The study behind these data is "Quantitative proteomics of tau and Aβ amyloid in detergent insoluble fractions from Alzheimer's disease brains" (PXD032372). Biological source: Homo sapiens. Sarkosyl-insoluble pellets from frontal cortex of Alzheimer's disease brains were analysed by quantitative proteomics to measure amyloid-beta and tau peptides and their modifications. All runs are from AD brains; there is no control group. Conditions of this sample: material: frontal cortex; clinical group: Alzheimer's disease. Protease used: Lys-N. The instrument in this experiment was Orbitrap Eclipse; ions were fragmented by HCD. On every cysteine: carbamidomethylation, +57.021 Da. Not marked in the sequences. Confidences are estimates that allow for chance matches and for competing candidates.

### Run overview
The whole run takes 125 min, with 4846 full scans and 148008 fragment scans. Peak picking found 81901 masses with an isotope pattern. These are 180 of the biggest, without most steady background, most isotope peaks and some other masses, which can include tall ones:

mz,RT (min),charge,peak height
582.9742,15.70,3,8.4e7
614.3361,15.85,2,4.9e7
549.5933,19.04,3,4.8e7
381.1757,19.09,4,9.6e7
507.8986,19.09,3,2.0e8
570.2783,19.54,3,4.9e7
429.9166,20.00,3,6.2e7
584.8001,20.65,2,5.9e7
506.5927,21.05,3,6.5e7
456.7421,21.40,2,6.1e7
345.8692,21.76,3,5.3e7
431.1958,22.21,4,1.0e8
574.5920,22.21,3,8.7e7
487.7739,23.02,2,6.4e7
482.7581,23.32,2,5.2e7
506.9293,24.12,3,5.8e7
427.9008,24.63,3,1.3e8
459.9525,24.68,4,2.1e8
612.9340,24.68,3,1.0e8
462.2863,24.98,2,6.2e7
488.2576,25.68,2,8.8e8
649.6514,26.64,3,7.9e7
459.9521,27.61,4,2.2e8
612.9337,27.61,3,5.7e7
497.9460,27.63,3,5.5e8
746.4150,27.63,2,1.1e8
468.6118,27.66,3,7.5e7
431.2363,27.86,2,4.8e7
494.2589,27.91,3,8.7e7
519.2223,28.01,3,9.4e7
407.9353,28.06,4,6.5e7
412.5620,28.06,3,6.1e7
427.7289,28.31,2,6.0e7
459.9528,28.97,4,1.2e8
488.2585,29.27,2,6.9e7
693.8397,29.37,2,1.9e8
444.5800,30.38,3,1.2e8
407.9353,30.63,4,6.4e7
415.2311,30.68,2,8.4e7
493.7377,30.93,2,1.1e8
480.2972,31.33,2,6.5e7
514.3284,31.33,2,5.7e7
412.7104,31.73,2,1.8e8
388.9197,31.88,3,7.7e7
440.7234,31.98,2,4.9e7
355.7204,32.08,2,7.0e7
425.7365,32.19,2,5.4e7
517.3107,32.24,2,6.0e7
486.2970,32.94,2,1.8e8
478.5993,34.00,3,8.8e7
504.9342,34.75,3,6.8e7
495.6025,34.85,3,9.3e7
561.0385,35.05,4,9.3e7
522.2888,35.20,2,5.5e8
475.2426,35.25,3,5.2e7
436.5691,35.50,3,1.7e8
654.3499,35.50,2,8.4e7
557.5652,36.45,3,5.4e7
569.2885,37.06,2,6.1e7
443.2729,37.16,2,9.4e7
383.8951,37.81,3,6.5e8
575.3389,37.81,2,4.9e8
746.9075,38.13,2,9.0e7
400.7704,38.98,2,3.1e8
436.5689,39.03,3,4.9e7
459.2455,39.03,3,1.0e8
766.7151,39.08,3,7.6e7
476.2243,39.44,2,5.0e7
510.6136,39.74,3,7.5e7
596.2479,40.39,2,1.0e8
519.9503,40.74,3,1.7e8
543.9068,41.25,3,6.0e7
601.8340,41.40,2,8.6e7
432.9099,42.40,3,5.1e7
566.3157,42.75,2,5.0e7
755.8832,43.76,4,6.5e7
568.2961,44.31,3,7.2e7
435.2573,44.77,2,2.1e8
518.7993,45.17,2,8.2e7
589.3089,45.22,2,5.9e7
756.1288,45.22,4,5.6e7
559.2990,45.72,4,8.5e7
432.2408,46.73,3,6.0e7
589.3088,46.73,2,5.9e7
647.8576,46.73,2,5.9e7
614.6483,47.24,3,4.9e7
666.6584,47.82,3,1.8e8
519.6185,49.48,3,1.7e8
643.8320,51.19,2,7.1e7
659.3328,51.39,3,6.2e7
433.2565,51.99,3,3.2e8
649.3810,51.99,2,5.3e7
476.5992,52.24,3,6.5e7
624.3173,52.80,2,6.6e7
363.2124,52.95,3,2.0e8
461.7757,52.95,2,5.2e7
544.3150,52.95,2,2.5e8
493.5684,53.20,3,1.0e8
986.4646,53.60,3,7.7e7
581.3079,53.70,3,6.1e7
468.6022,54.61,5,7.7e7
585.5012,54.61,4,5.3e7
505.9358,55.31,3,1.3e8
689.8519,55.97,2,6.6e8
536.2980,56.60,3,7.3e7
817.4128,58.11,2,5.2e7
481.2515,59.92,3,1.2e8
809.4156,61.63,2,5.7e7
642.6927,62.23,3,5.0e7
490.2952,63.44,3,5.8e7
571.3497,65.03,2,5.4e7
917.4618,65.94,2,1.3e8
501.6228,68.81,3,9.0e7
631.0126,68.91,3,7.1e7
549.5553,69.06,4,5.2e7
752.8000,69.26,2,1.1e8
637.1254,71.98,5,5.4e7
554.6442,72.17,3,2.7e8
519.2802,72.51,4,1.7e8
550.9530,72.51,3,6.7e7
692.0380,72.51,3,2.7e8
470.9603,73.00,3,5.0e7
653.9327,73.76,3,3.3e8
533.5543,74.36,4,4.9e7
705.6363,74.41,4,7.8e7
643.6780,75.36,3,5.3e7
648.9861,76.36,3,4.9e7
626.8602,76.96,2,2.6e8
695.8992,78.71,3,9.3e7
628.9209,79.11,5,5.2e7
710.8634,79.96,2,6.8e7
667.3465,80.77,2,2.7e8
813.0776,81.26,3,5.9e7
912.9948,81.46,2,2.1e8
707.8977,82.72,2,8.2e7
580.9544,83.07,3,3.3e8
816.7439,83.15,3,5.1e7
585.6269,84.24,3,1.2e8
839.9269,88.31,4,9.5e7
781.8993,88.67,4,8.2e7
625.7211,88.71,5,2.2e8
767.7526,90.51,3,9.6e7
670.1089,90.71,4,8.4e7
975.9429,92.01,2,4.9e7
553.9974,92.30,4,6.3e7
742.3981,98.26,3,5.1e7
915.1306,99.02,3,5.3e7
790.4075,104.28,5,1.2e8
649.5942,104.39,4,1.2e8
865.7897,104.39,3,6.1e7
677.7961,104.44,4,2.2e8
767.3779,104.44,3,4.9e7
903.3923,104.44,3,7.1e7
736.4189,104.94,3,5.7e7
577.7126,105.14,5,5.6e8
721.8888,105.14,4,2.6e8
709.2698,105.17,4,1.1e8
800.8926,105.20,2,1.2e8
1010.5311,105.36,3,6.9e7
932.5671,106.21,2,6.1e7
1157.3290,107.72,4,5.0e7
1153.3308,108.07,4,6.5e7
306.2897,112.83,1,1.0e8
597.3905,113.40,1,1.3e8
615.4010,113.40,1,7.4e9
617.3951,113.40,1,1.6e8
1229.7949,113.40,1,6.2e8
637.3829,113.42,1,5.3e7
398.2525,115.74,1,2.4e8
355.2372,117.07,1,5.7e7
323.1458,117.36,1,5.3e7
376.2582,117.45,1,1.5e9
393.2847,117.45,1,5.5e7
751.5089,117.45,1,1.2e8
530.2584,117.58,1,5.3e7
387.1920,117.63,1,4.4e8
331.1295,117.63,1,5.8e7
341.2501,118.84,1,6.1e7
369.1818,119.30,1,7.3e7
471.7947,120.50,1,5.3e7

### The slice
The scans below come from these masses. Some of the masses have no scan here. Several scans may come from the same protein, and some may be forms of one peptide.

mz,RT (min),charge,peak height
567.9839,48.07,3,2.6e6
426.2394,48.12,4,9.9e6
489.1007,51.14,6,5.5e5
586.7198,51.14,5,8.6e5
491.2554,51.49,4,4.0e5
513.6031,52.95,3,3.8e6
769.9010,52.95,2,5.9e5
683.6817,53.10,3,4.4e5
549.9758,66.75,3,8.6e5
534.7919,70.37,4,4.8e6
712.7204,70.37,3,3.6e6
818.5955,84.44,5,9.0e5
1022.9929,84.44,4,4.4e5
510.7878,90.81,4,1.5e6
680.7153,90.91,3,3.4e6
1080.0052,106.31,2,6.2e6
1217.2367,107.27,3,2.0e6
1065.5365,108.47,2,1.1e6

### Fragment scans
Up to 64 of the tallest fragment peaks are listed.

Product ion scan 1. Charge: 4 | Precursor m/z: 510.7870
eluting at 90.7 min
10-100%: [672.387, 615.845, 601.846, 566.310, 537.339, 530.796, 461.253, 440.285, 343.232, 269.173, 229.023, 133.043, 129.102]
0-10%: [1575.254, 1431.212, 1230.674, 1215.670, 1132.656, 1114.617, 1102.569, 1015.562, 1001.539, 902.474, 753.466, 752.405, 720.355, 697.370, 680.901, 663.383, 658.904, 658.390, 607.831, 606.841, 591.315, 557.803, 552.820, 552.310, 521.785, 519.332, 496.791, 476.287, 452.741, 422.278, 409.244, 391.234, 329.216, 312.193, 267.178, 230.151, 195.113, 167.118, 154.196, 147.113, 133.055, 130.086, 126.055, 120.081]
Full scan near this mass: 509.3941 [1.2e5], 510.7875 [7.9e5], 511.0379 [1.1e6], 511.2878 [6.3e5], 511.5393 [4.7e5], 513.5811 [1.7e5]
Peaks accounted for: y1 147.113, y3 343.232, y4 440.285, y5 537.339, y5++ 269.173, y6 697.370, b2 230.151, b3 329.216, b4 476.287, b5 591.315, b6 720.355, b8++ 452.741, b9++ 530.796, b10++ 566.310, b11 1230.674, b11++ 615.845, b12++ 672.387, b13++ 752.405, y1-H2O 129.102, y1-NH3 130.086, y4-H2O 422.278, b3-NH3 312.193, b9-H2O++ 521.785, b10-NH3++ 557.803, b11-H2O++ 606.841, b12-H2O++ 663.383, PP-CO internal 167.118, PP internal 195.113, PPPV internal 391.234, imm(F) 120.081, imm(C(cam)) 133.043
Potential peptides:
- KTVFDEAIRAVLCPPPVK, 99%

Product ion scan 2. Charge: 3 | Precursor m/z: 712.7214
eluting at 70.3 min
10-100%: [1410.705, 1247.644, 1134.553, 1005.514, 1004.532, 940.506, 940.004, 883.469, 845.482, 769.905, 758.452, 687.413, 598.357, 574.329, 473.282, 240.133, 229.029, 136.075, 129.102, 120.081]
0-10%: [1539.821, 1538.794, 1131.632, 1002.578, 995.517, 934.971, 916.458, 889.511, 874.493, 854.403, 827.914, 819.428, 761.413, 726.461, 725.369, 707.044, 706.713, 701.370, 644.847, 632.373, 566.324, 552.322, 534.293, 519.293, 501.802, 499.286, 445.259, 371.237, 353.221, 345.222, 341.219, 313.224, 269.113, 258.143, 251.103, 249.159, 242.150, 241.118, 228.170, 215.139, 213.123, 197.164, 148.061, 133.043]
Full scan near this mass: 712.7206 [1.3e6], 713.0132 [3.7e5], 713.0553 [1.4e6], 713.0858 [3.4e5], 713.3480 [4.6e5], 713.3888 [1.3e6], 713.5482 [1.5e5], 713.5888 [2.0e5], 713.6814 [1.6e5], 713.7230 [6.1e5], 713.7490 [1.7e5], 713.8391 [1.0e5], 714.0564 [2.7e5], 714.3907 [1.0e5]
Peaks accounted for: y3 345.222, y4 473.282, y5 574.329, y6 687.413, y7 758.452, y8 845.482, y9 1005.514, y10 1134.553, y11 1247.644, y12 1410.705, y13 1538.794, y13++ 769.905, y14++ 819.428, y16++ 883.469, y17++ 940.004, y18++ 1004.532, b2 258.143, b5 499.286, b6 598.357, b7 726.461, b8 889.511, b8++ 445.259, b9++ 501.802, b10 1131.632, b10++ 566.324, b13++ 725.369, y18-H2O++ 995.517, b2-H2O 240.133, b2-NH3 241.118, b3-H2O 353.221, parent-H2O+++ 706.713, parent-NH3+++ 707.044, LT internal 215.139, VK internal 228.170, IGA internal 242.150, IGAV internal 341.219, KYLE internal 534.293, imm(C(cam)) 133.043, imm(Y) 136.075, y17++ isotope 940.506
Potential peptides:
- KEIGAVKYLECSALTQRGL, 99%

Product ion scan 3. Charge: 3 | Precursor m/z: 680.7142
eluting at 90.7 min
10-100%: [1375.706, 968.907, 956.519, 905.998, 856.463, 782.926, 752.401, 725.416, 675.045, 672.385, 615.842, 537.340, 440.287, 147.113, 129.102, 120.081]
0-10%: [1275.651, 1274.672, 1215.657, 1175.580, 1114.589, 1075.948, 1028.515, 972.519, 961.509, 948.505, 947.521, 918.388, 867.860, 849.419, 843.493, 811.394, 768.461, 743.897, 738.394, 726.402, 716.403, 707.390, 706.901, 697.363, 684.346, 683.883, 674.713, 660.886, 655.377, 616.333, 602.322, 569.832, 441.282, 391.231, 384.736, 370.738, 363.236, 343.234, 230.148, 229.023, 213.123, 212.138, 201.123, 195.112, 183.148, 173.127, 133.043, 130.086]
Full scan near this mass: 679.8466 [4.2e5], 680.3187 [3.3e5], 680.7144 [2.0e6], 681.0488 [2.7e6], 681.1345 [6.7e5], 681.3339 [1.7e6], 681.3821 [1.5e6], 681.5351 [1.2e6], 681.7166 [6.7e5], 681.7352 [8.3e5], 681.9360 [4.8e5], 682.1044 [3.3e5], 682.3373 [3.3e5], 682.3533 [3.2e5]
The same neutral mass as scan 1, at another charge and at about the same time. Recurring here: scan 1's b11++, b12++, b13++, y1, y3, y4, y5 and y6.
Peaks accounted for: y1 147.113, y3 343.234, y4 440.287, y5 537.340, y6 697.363, y12++ 660.886, y13++ 725.416, y14++ 782.926, y15++ 856.463, y16++ 905.998, y17++ 956.519, b2 230.148, b11++ 615.842, b12++ 672.385, b13++ 752.401, b17++ 947.521, y1-H2O 129.102, y1-NH3 130.086, y13-H2O++ 716.403, b2-H2O 212.138, b2-NH3 213.123, b10-NH3 1114.589, b13-NH3++ 743.897, parent-H2O+++ 674.713, parent-NH3+++ 675.045, TV-CO internal 173.127, PP internal 195.112, TV internal 201.123, PPPV internal 391.231, imm(F) 120.081, imm(C(cam)) 133.043
Potential peptides:
- KTVFDEAIRAVLCPPPVK, 99%

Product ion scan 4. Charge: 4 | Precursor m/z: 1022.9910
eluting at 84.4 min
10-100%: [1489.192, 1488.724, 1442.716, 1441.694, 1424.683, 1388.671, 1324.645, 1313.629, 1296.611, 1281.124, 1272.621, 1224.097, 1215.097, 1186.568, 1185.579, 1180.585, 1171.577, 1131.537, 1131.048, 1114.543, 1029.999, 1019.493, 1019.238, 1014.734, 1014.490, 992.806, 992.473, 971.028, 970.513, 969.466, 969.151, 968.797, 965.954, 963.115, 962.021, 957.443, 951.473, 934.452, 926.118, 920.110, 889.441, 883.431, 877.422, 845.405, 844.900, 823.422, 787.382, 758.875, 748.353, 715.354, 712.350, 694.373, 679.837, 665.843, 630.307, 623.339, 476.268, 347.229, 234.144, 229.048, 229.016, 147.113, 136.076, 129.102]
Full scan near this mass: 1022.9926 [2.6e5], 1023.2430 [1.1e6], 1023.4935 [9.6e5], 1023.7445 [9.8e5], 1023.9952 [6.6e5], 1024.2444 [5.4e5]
Peaks accounted for: y1 147.113, y2 234.144, y3 347.229, y4 476.268, y5 623.339, y6 694.373, y7 823.422, y8 951.473, y9 1114.543, y10 1185.579, y11 1313.629, y12 1441.694, b10++ 630.307, b11++ 679.837, b12++ 715.354, b13++ 758.875, b14++ 787.382, b15++ 844.900, b17++ 965.954, b18++ 1029.999, b20++ 1131.048, b21++ 1180.585, b22++ 1224.097, b23++ 1281.124, b24++ 1324.645, b24+++ 883.431, b25++ 1388.671, b25+++ 926.118, b26+++ 968.797, b27+++ 992.473, y1-H2O 129.102, y8-NH3 934.452, y11-NH3 1296.611, y12-NH3 1424.683, y12-H2O++ 712.350, b17-NH3++ 957.443, b21-H2O++ 1171.577, b22-H2O++ 1215.097, b23-NH3++ 1272.621, imm(Y) 136.076, b15++ isotope 845.405, b27+++ isotope 992.806
Potential peptides:
- KGDYFRYLSEVASGDNKQTTVSNSQQAYQEAFEISK, 99%

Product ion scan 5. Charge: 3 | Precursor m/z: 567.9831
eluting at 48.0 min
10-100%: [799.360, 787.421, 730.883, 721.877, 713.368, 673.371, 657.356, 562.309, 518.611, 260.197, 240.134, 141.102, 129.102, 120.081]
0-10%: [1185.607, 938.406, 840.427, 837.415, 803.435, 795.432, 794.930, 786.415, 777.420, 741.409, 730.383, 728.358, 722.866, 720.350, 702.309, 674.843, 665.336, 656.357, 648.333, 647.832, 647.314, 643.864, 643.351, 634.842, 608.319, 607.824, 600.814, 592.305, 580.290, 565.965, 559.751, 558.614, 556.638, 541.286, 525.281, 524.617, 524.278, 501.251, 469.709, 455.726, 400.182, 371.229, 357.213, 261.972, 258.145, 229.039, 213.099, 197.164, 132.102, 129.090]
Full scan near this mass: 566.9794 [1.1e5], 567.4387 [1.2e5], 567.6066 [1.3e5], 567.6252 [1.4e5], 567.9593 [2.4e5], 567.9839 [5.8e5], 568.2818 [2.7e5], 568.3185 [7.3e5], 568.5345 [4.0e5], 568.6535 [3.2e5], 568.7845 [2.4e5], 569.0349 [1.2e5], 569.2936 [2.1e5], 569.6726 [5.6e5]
Peaks accounted for: y1 132.102, y2 260.197, y11++ 673.371, y12++ 730.883, y13++ 787.421, b3 357.213, b10++ 600.814, b11++ 657.356, b12++ 721.877, y3-H2O 371.229, y10-H2O++ 607.824, y10-NH3++ 608.319, b9-H2O++ 541.286, b10-NH3++ 592.305, b12-NH3++ 713.368, parent-NH3+++ 562.309
Potential peptides:
- KLDLRDDKDTIEKL, 99%

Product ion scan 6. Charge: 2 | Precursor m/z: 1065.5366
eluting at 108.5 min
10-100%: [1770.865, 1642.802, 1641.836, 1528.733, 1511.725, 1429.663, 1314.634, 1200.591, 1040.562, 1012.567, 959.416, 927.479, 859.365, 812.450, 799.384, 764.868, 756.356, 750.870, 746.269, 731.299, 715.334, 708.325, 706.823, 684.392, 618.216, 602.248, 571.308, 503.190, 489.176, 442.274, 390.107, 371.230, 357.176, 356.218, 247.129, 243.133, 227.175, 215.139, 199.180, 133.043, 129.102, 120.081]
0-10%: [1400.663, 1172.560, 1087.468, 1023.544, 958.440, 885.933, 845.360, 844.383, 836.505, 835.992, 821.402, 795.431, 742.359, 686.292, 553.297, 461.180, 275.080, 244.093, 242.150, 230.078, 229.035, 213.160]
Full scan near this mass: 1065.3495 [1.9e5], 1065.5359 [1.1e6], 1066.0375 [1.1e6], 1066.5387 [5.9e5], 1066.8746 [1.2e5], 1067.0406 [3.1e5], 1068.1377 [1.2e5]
Peaks accounted for: y2 247.129, b3 371.230, b5 571.308, b6 684.392, b7 812.450, b8 927.479, b9 1040.562, b10 1200.591, b11 1314.634, b12 1429.663, b12++ 715.334, b13 1528.733, b13++ 764.868, b15 1770.865, b15++ 885.933, b5-H2O 553.297, b7-NH3 795.431, b9-NH3 1023.544, b12-NH3++ 706.823, b13-NH3++ 756.356, a9 1012.567, LL-CO internal 199.180, VL internal 213.160, IE-CO internal 215.139, LL internal 227.175, ND internal 230.078, LQ internal 242.150, IE internal 243.133, QD internal 244.093, CN internal 275.080, LEL internal 356.218, LQD internal 357.176, CND internal 390.107, CNDV internal 489.176, DICN internal 503.190, imm(C(cam)) 133.043
Potential peptides:
- KIEAELQDICNDVLELLD, 99%

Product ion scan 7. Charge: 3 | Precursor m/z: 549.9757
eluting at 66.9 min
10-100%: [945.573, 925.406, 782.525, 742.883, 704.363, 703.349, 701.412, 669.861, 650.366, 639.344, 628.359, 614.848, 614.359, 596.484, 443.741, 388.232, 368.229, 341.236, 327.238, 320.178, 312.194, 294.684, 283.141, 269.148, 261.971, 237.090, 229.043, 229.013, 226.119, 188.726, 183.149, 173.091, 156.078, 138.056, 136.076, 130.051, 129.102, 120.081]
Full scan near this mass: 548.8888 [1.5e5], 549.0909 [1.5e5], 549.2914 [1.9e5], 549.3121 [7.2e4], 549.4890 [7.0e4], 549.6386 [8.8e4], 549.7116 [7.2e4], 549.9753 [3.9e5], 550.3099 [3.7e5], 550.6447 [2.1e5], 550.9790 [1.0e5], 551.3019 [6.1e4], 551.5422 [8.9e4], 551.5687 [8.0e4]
Peaks accounted for: y2 237.090, y7 703.349, b2++ 129.102, b6++ 341.236, b7 782.525, b8 945.573, b11++ 614.359, y2-CH4SO 173.091, y7-CH4SO 639.344, PQG internal 283.141, LTP internal 312.194, imm(Y) 136.076
Potential peptides:
- KKLTPITYPQGLAM[+15.9949]A, 90%

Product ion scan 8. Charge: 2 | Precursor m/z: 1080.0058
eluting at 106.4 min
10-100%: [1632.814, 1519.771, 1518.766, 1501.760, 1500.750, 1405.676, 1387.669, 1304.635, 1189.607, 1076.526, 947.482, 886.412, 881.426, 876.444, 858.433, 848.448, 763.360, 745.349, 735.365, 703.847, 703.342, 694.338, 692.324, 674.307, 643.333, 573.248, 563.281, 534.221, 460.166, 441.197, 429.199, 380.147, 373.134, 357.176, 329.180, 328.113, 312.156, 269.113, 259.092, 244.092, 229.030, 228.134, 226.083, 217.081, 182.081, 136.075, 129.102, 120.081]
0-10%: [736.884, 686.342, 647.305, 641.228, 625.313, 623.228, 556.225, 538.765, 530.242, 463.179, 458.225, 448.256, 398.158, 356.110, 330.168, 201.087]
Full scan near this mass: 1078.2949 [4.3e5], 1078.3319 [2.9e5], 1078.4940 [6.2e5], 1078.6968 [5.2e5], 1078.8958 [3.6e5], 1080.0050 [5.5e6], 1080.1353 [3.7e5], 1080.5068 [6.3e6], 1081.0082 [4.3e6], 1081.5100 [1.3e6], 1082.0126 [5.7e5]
Peaks accounted for: y1 182.081, y2 269.113, y3 398.158, b4 448.256, b5 563.281, b6 692.324, b7 763.360, b8 876.444, b9 947.482, b10 1076.526, b10++ 538.765, b11 1189.607, b12 1304.635, b13 1405.676, b13++ 703.342, b14 1518.766, b15 1632.814, b16++ 881.426, y3-H2O 380.147, y5-H2O 623.228, b6-H2O 674.307, b7-H2O 745.349, b8-H2O 858.433, b13-H2O 1387.669, b13-H2O++ 694.338, b14-H2O 1500.750, a7 735.365, a8 848.448, EA internal 201.087, DT internal 217.081, NE-H2O internal 226.083, LN internal 228.134, NE internal 244.092, EE internal 259.092, LDT-H2O internal 312.156, TLN internal 329.180, LDT internal 330.168, LNE internal 357.176, NEE internal 373.134, DEAI internal 429.199, TLNE internal 458.225, NEES internal 460.166, AFDE internal 463.179, imm(F) 120.081, imm(Y) 136.075, b13++ isotope 703.847, b14-H2O isotope 1501.760, b14 isotope 1519.771
Potential peptides:
- KTAFDEAIAELDTLNEESY, 99%

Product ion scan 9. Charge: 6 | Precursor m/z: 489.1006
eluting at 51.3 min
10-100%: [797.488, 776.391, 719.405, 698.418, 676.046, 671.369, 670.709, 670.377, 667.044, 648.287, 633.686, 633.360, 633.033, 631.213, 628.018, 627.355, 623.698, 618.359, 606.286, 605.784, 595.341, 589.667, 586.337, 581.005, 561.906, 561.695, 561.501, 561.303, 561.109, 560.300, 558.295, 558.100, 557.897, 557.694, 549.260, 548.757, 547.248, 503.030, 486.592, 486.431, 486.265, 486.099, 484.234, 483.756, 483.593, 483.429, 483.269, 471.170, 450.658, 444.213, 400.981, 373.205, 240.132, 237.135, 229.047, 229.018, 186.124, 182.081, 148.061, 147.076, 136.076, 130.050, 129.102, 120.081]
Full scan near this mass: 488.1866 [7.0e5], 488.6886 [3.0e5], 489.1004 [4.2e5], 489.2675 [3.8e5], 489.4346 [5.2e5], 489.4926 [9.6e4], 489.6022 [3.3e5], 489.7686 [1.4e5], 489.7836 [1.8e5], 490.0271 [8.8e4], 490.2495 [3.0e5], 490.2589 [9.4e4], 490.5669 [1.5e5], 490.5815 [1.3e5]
Peaks accounted for: y1 148.061, y4 547.248, y6 776.391, b16+++ 595.341, b17+++ 633.033, b18+++ 676.046, y1-H2O 130.050, y7-NH3++ 444.213, parent-H2O^6 486.099, parent-NH3^6 486.265, parent-NH3^6 isotope 486.431
Potential peptides:
- KNVVGARRSSWRVISSIEQKTERNE, 90%

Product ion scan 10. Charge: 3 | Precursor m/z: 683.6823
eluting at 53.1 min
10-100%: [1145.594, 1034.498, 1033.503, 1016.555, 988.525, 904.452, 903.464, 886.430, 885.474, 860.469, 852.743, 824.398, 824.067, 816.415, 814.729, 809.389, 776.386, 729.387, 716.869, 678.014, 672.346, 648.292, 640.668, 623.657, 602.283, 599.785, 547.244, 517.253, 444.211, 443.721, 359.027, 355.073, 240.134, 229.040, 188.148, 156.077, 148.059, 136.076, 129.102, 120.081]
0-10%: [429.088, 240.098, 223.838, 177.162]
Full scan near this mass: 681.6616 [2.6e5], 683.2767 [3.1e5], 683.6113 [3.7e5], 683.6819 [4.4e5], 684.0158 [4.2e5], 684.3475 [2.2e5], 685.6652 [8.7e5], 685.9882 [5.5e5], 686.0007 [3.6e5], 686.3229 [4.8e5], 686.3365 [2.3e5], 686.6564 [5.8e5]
Compared with scan 9, the neutral mass is about 880.53 Da lighter. Recurring here: that scan's y1, y4 and y6.
Peaks accounted for: y1 148.059, y4 547.244, y5 648.292, y6 776.386, y7 904.452, y8 1033.503, b4 517.253, b8 903.464, b9 1016.555, b10 1145.594, b14++ 816.415, y7-NH3++ 444.211, b8-NH3 886.430, b8-NH3++ 443.721, parent-NH3+++ 678.014
Potential peptides:
- SSWRVISSIEQKTERNE, 99%

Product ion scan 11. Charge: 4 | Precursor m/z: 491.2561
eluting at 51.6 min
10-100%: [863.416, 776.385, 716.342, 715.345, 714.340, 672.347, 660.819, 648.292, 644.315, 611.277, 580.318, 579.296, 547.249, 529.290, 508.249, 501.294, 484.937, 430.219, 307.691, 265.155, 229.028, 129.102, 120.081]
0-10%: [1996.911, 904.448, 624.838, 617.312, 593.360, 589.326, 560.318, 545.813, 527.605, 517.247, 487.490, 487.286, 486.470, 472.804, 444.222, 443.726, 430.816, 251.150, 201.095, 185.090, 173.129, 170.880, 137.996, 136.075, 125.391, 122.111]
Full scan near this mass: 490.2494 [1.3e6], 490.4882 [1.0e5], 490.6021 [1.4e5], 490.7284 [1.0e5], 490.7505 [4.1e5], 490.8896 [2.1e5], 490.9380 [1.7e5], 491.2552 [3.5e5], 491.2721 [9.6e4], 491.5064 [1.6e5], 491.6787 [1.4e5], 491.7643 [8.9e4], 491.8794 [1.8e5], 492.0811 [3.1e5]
Compared with scan 10, this peptide measures about 87.03 Da lighter. Recurring here: that scan's y4, y5, y6 and y7. Moved by the same mass: scan 10's b4 to 430.219 (b3 here).
Peaks accounted for: y4 547.249, y5 648.292, y6 776.385, y7 904.448, y8++ 517.247, y10++ 617.312, y11++ 660.819, b3 430.219, b4 529.290, y3-NH3++ 201.095, y7-H2O++ 443.726, y7-NH3++ 444.222, y8-H2O++ 508.249, a4 501.294
Potential peptides:
- SWRVISSIEQKTERNE, 99%

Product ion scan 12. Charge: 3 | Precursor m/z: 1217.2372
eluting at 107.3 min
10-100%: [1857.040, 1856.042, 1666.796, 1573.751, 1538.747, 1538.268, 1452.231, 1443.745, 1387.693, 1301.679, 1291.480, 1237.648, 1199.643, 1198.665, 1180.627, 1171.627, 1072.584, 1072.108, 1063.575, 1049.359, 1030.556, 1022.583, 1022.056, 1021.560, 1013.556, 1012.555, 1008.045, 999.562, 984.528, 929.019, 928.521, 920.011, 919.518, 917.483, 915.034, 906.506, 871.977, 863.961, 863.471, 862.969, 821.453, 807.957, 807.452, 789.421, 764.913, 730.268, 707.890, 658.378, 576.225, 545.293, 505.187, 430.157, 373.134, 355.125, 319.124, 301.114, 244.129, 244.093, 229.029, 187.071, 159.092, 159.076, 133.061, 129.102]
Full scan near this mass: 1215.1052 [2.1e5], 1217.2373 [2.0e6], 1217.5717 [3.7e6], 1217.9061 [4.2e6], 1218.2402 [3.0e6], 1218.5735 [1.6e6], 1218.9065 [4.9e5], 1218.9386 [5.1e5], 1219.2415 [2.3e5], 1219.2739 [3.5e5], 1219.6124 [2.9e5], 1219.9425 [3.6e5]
Peaks accounted for: y1 133.061, y3 319.124, y5 505.187, y6 576.225, y11 1049.359, y13 1291.480, b2 244.129, b5 545.293, b6 658.378, b7 789.421, b8 917.483, b9 1030.556, b12++ 707.890, b13++ 764.913, b14++ 821.453, b15++ 871.977, b16 1856.042, b16++ 928.521, b17++ 1021.560, y2-H2O 244.093, y3-H2O 301.114, y4-H2O 430.157, y8-H2O 730.268, b9-H2O 1012.555, b15-H2O++ 862.969, b15-NH3++ 863.471, b16-H2O++ 919.518, b16-NH3++ 920.011, b18-NH3++ 1063.575, EG-CO internal 159.076, EG internal 187.071, EGDA internal 373.134, imm(W) 159.092, b16++ isotope 929.019, b17++ isotope 1022.056, b16 isotope 1857.040
Potential peptides:
- KDSTLIMQLLRDNLTLWTSENQGDEGDAGEGEN, 99%

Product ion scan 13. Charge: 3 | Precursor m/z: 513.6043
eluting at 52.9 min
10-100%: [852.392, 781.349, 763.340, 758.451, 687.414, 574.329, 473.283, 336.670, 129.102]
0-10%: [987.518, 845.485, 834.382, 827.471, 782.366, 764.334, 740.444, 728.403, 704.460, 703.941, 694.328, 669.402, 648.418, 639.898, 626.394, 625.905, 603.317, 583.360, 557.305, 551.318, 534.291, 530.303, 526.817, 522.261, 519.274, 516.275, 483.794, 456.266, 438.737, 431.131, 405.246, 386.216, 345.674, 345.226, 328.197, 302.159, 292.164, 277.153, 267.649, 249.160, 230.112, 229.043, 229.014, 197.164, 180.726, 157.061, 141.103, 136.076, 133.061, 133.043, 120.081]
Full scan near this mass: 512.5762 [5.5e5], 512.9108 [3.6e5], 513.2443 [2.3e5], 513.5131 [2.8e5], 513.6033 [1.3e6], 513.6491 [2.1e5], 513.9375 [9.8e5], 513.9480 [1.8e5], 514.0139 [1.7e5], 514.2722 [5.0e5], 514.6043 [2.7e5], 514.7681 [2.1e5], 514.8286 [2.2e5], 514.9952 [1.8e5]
Against scan 2, this peptide measures about 597.35 Da lighter. Recurring here: that scan's y3, y4, y5, y6, y7 and y8. Shifted by that mass, divided by the ion's charge: scan 2's b8 to 292.164 (b2 here), b10 to 534.291 (b4 here), b10++ to 267.649 (b4++ here).
Peaks accounted for: y3 345.226, y4 473.283, y5 574.329, y6 687.414, y7 758.451, y8 845.485, b2 292.164, b3 405.246, b4 534.291, b4++ 267.649, b5 694.328, b6 781.349, b7 852.392, y3-NH3 328.197, y5-NH3 557.305, y6-H2O 669.402, y7-H2O 740.444, y8-H2O 827.471, b4-H2O 516.275, b6-H2O 763.340, b6-NH3 764.334, b7-H2O 834.382, TQ internal 230.112, YL-CO internal 249.160, YL internal 277.153, TQR internal 386.216, imm(C(cam)) 133.043, imm(Y) 136.076
Potential peptides:
- KYLECSALTQRGL, 99%

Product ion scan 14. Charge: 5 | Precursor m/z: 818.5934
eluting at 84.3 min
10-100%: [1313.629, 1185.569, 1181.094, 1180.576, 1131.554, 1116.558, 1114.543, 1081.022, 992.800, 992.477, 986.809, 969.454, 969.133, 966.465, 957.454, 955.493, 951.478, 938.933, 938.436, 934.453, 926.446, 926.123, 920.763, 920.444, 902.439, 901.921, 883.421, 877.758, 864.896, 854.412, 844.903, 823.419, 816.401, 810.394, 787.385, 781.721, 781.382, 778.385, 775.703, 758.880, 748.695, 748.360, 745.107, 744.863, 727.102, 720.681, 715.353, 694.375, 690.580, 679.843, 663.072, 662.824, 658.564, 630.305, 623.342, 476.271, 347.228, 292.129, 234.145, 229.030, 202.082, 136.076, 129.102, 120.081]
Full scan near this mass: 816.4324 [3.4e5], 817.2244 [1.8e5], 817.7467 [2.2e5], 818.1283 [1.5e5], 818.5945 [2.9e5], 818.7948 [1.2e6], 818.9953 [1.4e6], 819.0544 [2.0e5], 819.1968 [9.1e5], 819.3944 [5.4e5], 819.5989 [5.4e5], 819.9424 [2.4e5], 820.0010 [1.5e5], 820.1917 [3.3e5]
The same neutral mass as scan 4, at another charge and at about the same time. Recurring here: scan 4's y4, y5, y6, y7, y8, y9, y10 and y11.
Peaks accounted for: y2 234.145, y3 347.228, y4 476.271, y5 623.342, y6 694.375, y7 823.419, y8 951.478, y9 1114.543, y10 1185.569, y11 1313.629, b10++ 630.305, b11++ 679.843, b12++ 715.353, b13++ 758.880, b14++ 787.385, b15++ 844.903, b16++ 901.921, b19+++ 720.681, b21++ 1180.576, b22+++ 816.401, b23+++ 854.412, b24+++ 883.421, b25+++ 926.123, b27+++ 992.477, y1-H2O 129.102, y8-NH3 934.453, b14-H2O++ 778.385, b17-NH3++ 957.454, SN internal 202.082, YQ internal 292.129, imm(F) 120.081, imm(Y) 136.076
Potential peptides:
- KGDYFRYLSEVASGDNKQTTVSNSQQAYQEAFEISK, 99%

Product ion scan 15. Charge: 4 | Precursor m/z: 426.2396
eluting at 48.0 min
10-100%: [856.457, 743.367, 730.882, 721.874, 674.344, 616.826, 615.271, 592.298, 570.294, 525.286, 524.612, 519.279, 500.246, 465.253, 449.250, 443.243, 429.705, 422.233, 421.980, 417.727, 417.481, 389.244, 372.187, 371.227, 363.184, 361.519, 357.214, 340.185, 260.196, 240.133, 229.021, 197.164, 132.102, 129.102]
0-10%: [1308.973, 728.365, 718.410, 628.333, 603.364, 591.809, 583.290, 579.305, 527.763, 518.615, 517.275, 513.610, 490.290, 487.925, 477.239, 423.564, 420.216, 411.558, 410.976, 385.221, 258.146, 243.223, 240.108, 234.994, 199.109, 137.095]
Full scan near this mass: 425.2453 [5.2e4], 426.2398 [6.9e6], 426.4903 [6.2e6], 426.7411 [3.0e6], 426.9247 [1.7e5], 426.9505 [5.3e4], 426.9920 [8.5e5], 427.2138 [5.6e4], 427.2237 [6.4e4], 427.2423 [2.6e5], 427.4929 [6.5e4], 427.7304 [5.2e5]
Same neutral mass as scan 5, in a different charge state and at about the same time. The peaks in common include scan 5's b3, b12++, y1, y2 and y12++.
Peaks accounted for: y1 132.102, y2 260.196, y3 389.244, y5 603.364, y6 718.410, y10++ 616.826, y10+++ 411.558, y11+++ 449.250, y12++ 730.882, y13+++ 525.286, b3 357.214, b7 856.457, b12++ 721.874, y3-H2O 371.227, b3-NH3 340.185, b7-NH3++ 420.216, b10-H2O++ 591.809, b10-NH3++ 592.298, parent-NH3++++ 421.980, DLR internal 385.221, DLRD internal 500.246, parent-NH3++++ isotope 422.233
Potential peptides:
- KLDLRDDKDTIEKL, 99%

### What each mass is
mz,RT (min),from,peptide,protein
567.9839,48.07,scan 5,KLDLRDDKDTIEKL,RAC1 (or a close relative)
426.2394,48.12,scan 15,KLDLRDDKDTIEKL,RAC1 (or a close relative)
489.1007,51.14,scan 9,KNVVGARRSSWRVISSIEQKTERNE,YWHAB
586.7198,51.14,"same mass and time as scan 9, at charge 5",KNVVGARRSSWRVISSIEQKTERNE,YWHAB
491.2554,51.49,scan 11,SWRVISSIEQKTERNE,YWHAB
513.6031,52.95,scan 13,KYLECSALTQRGL,RAC1 (or a close relative)
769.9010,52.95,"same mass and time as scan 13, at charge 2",KYLECSALTQRGL,RAC1 (or a close relative)
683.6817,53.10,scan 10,SSWRVISSIEQKTERNE,YWHAB
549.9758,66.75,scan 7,KKLTPITYPQGLAM[+15.9949]A,RAC1
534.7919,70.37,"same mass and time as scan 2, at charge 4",KEIGAVKYLECSALTQRGL,RAC1
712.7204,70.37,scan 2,KEIGAVKYLECSALTQRGL,RAC1
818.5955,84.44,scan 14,KGDYFRYLSEVASGDNKQTTVSNSQQAYQEAFEISK,YWHAB
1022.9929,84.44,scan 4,KGDYFRYLSEVASGDNKQTTVSNSQQAYQEAFEISK,YWHAB
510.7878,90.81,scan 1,KTVFDEAIRAVLCPPPVK,RAC1 (or a close relative)
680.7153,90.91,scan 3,KTVFDEAIRAVLCPPPVK,RAC1 (or a close relative)
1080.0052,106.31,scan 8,KTAFDEAIAELDTLNEESY,YWHAB
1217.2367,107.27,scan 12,KDSTLIMQLLRDNLTLWTSENQGDEGDAGEGEN,YWHAB
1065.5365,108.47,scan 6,KIEAELQDICNDVLELLD,YWHAB

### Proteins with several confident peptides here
- Scans 1, 2, 3, 5, 7, 13 and 15: 5 peptides of Ras-related C3 botulinum toxin substrate 1 (RAC1, P63000). These scans cover residues 116-129 and 132-183 of its 192 residues. 3 of the peptides could also come from a close relative.
- Scans 4, 6, 8, 9, 10, 11, 12 and 14: 7 peptides of 14-3-3 protein beta/alpha (YWHAB, P31946). These scans cover residues 51-75, 87-104, 124-159 and 195-246 of its 246 residues.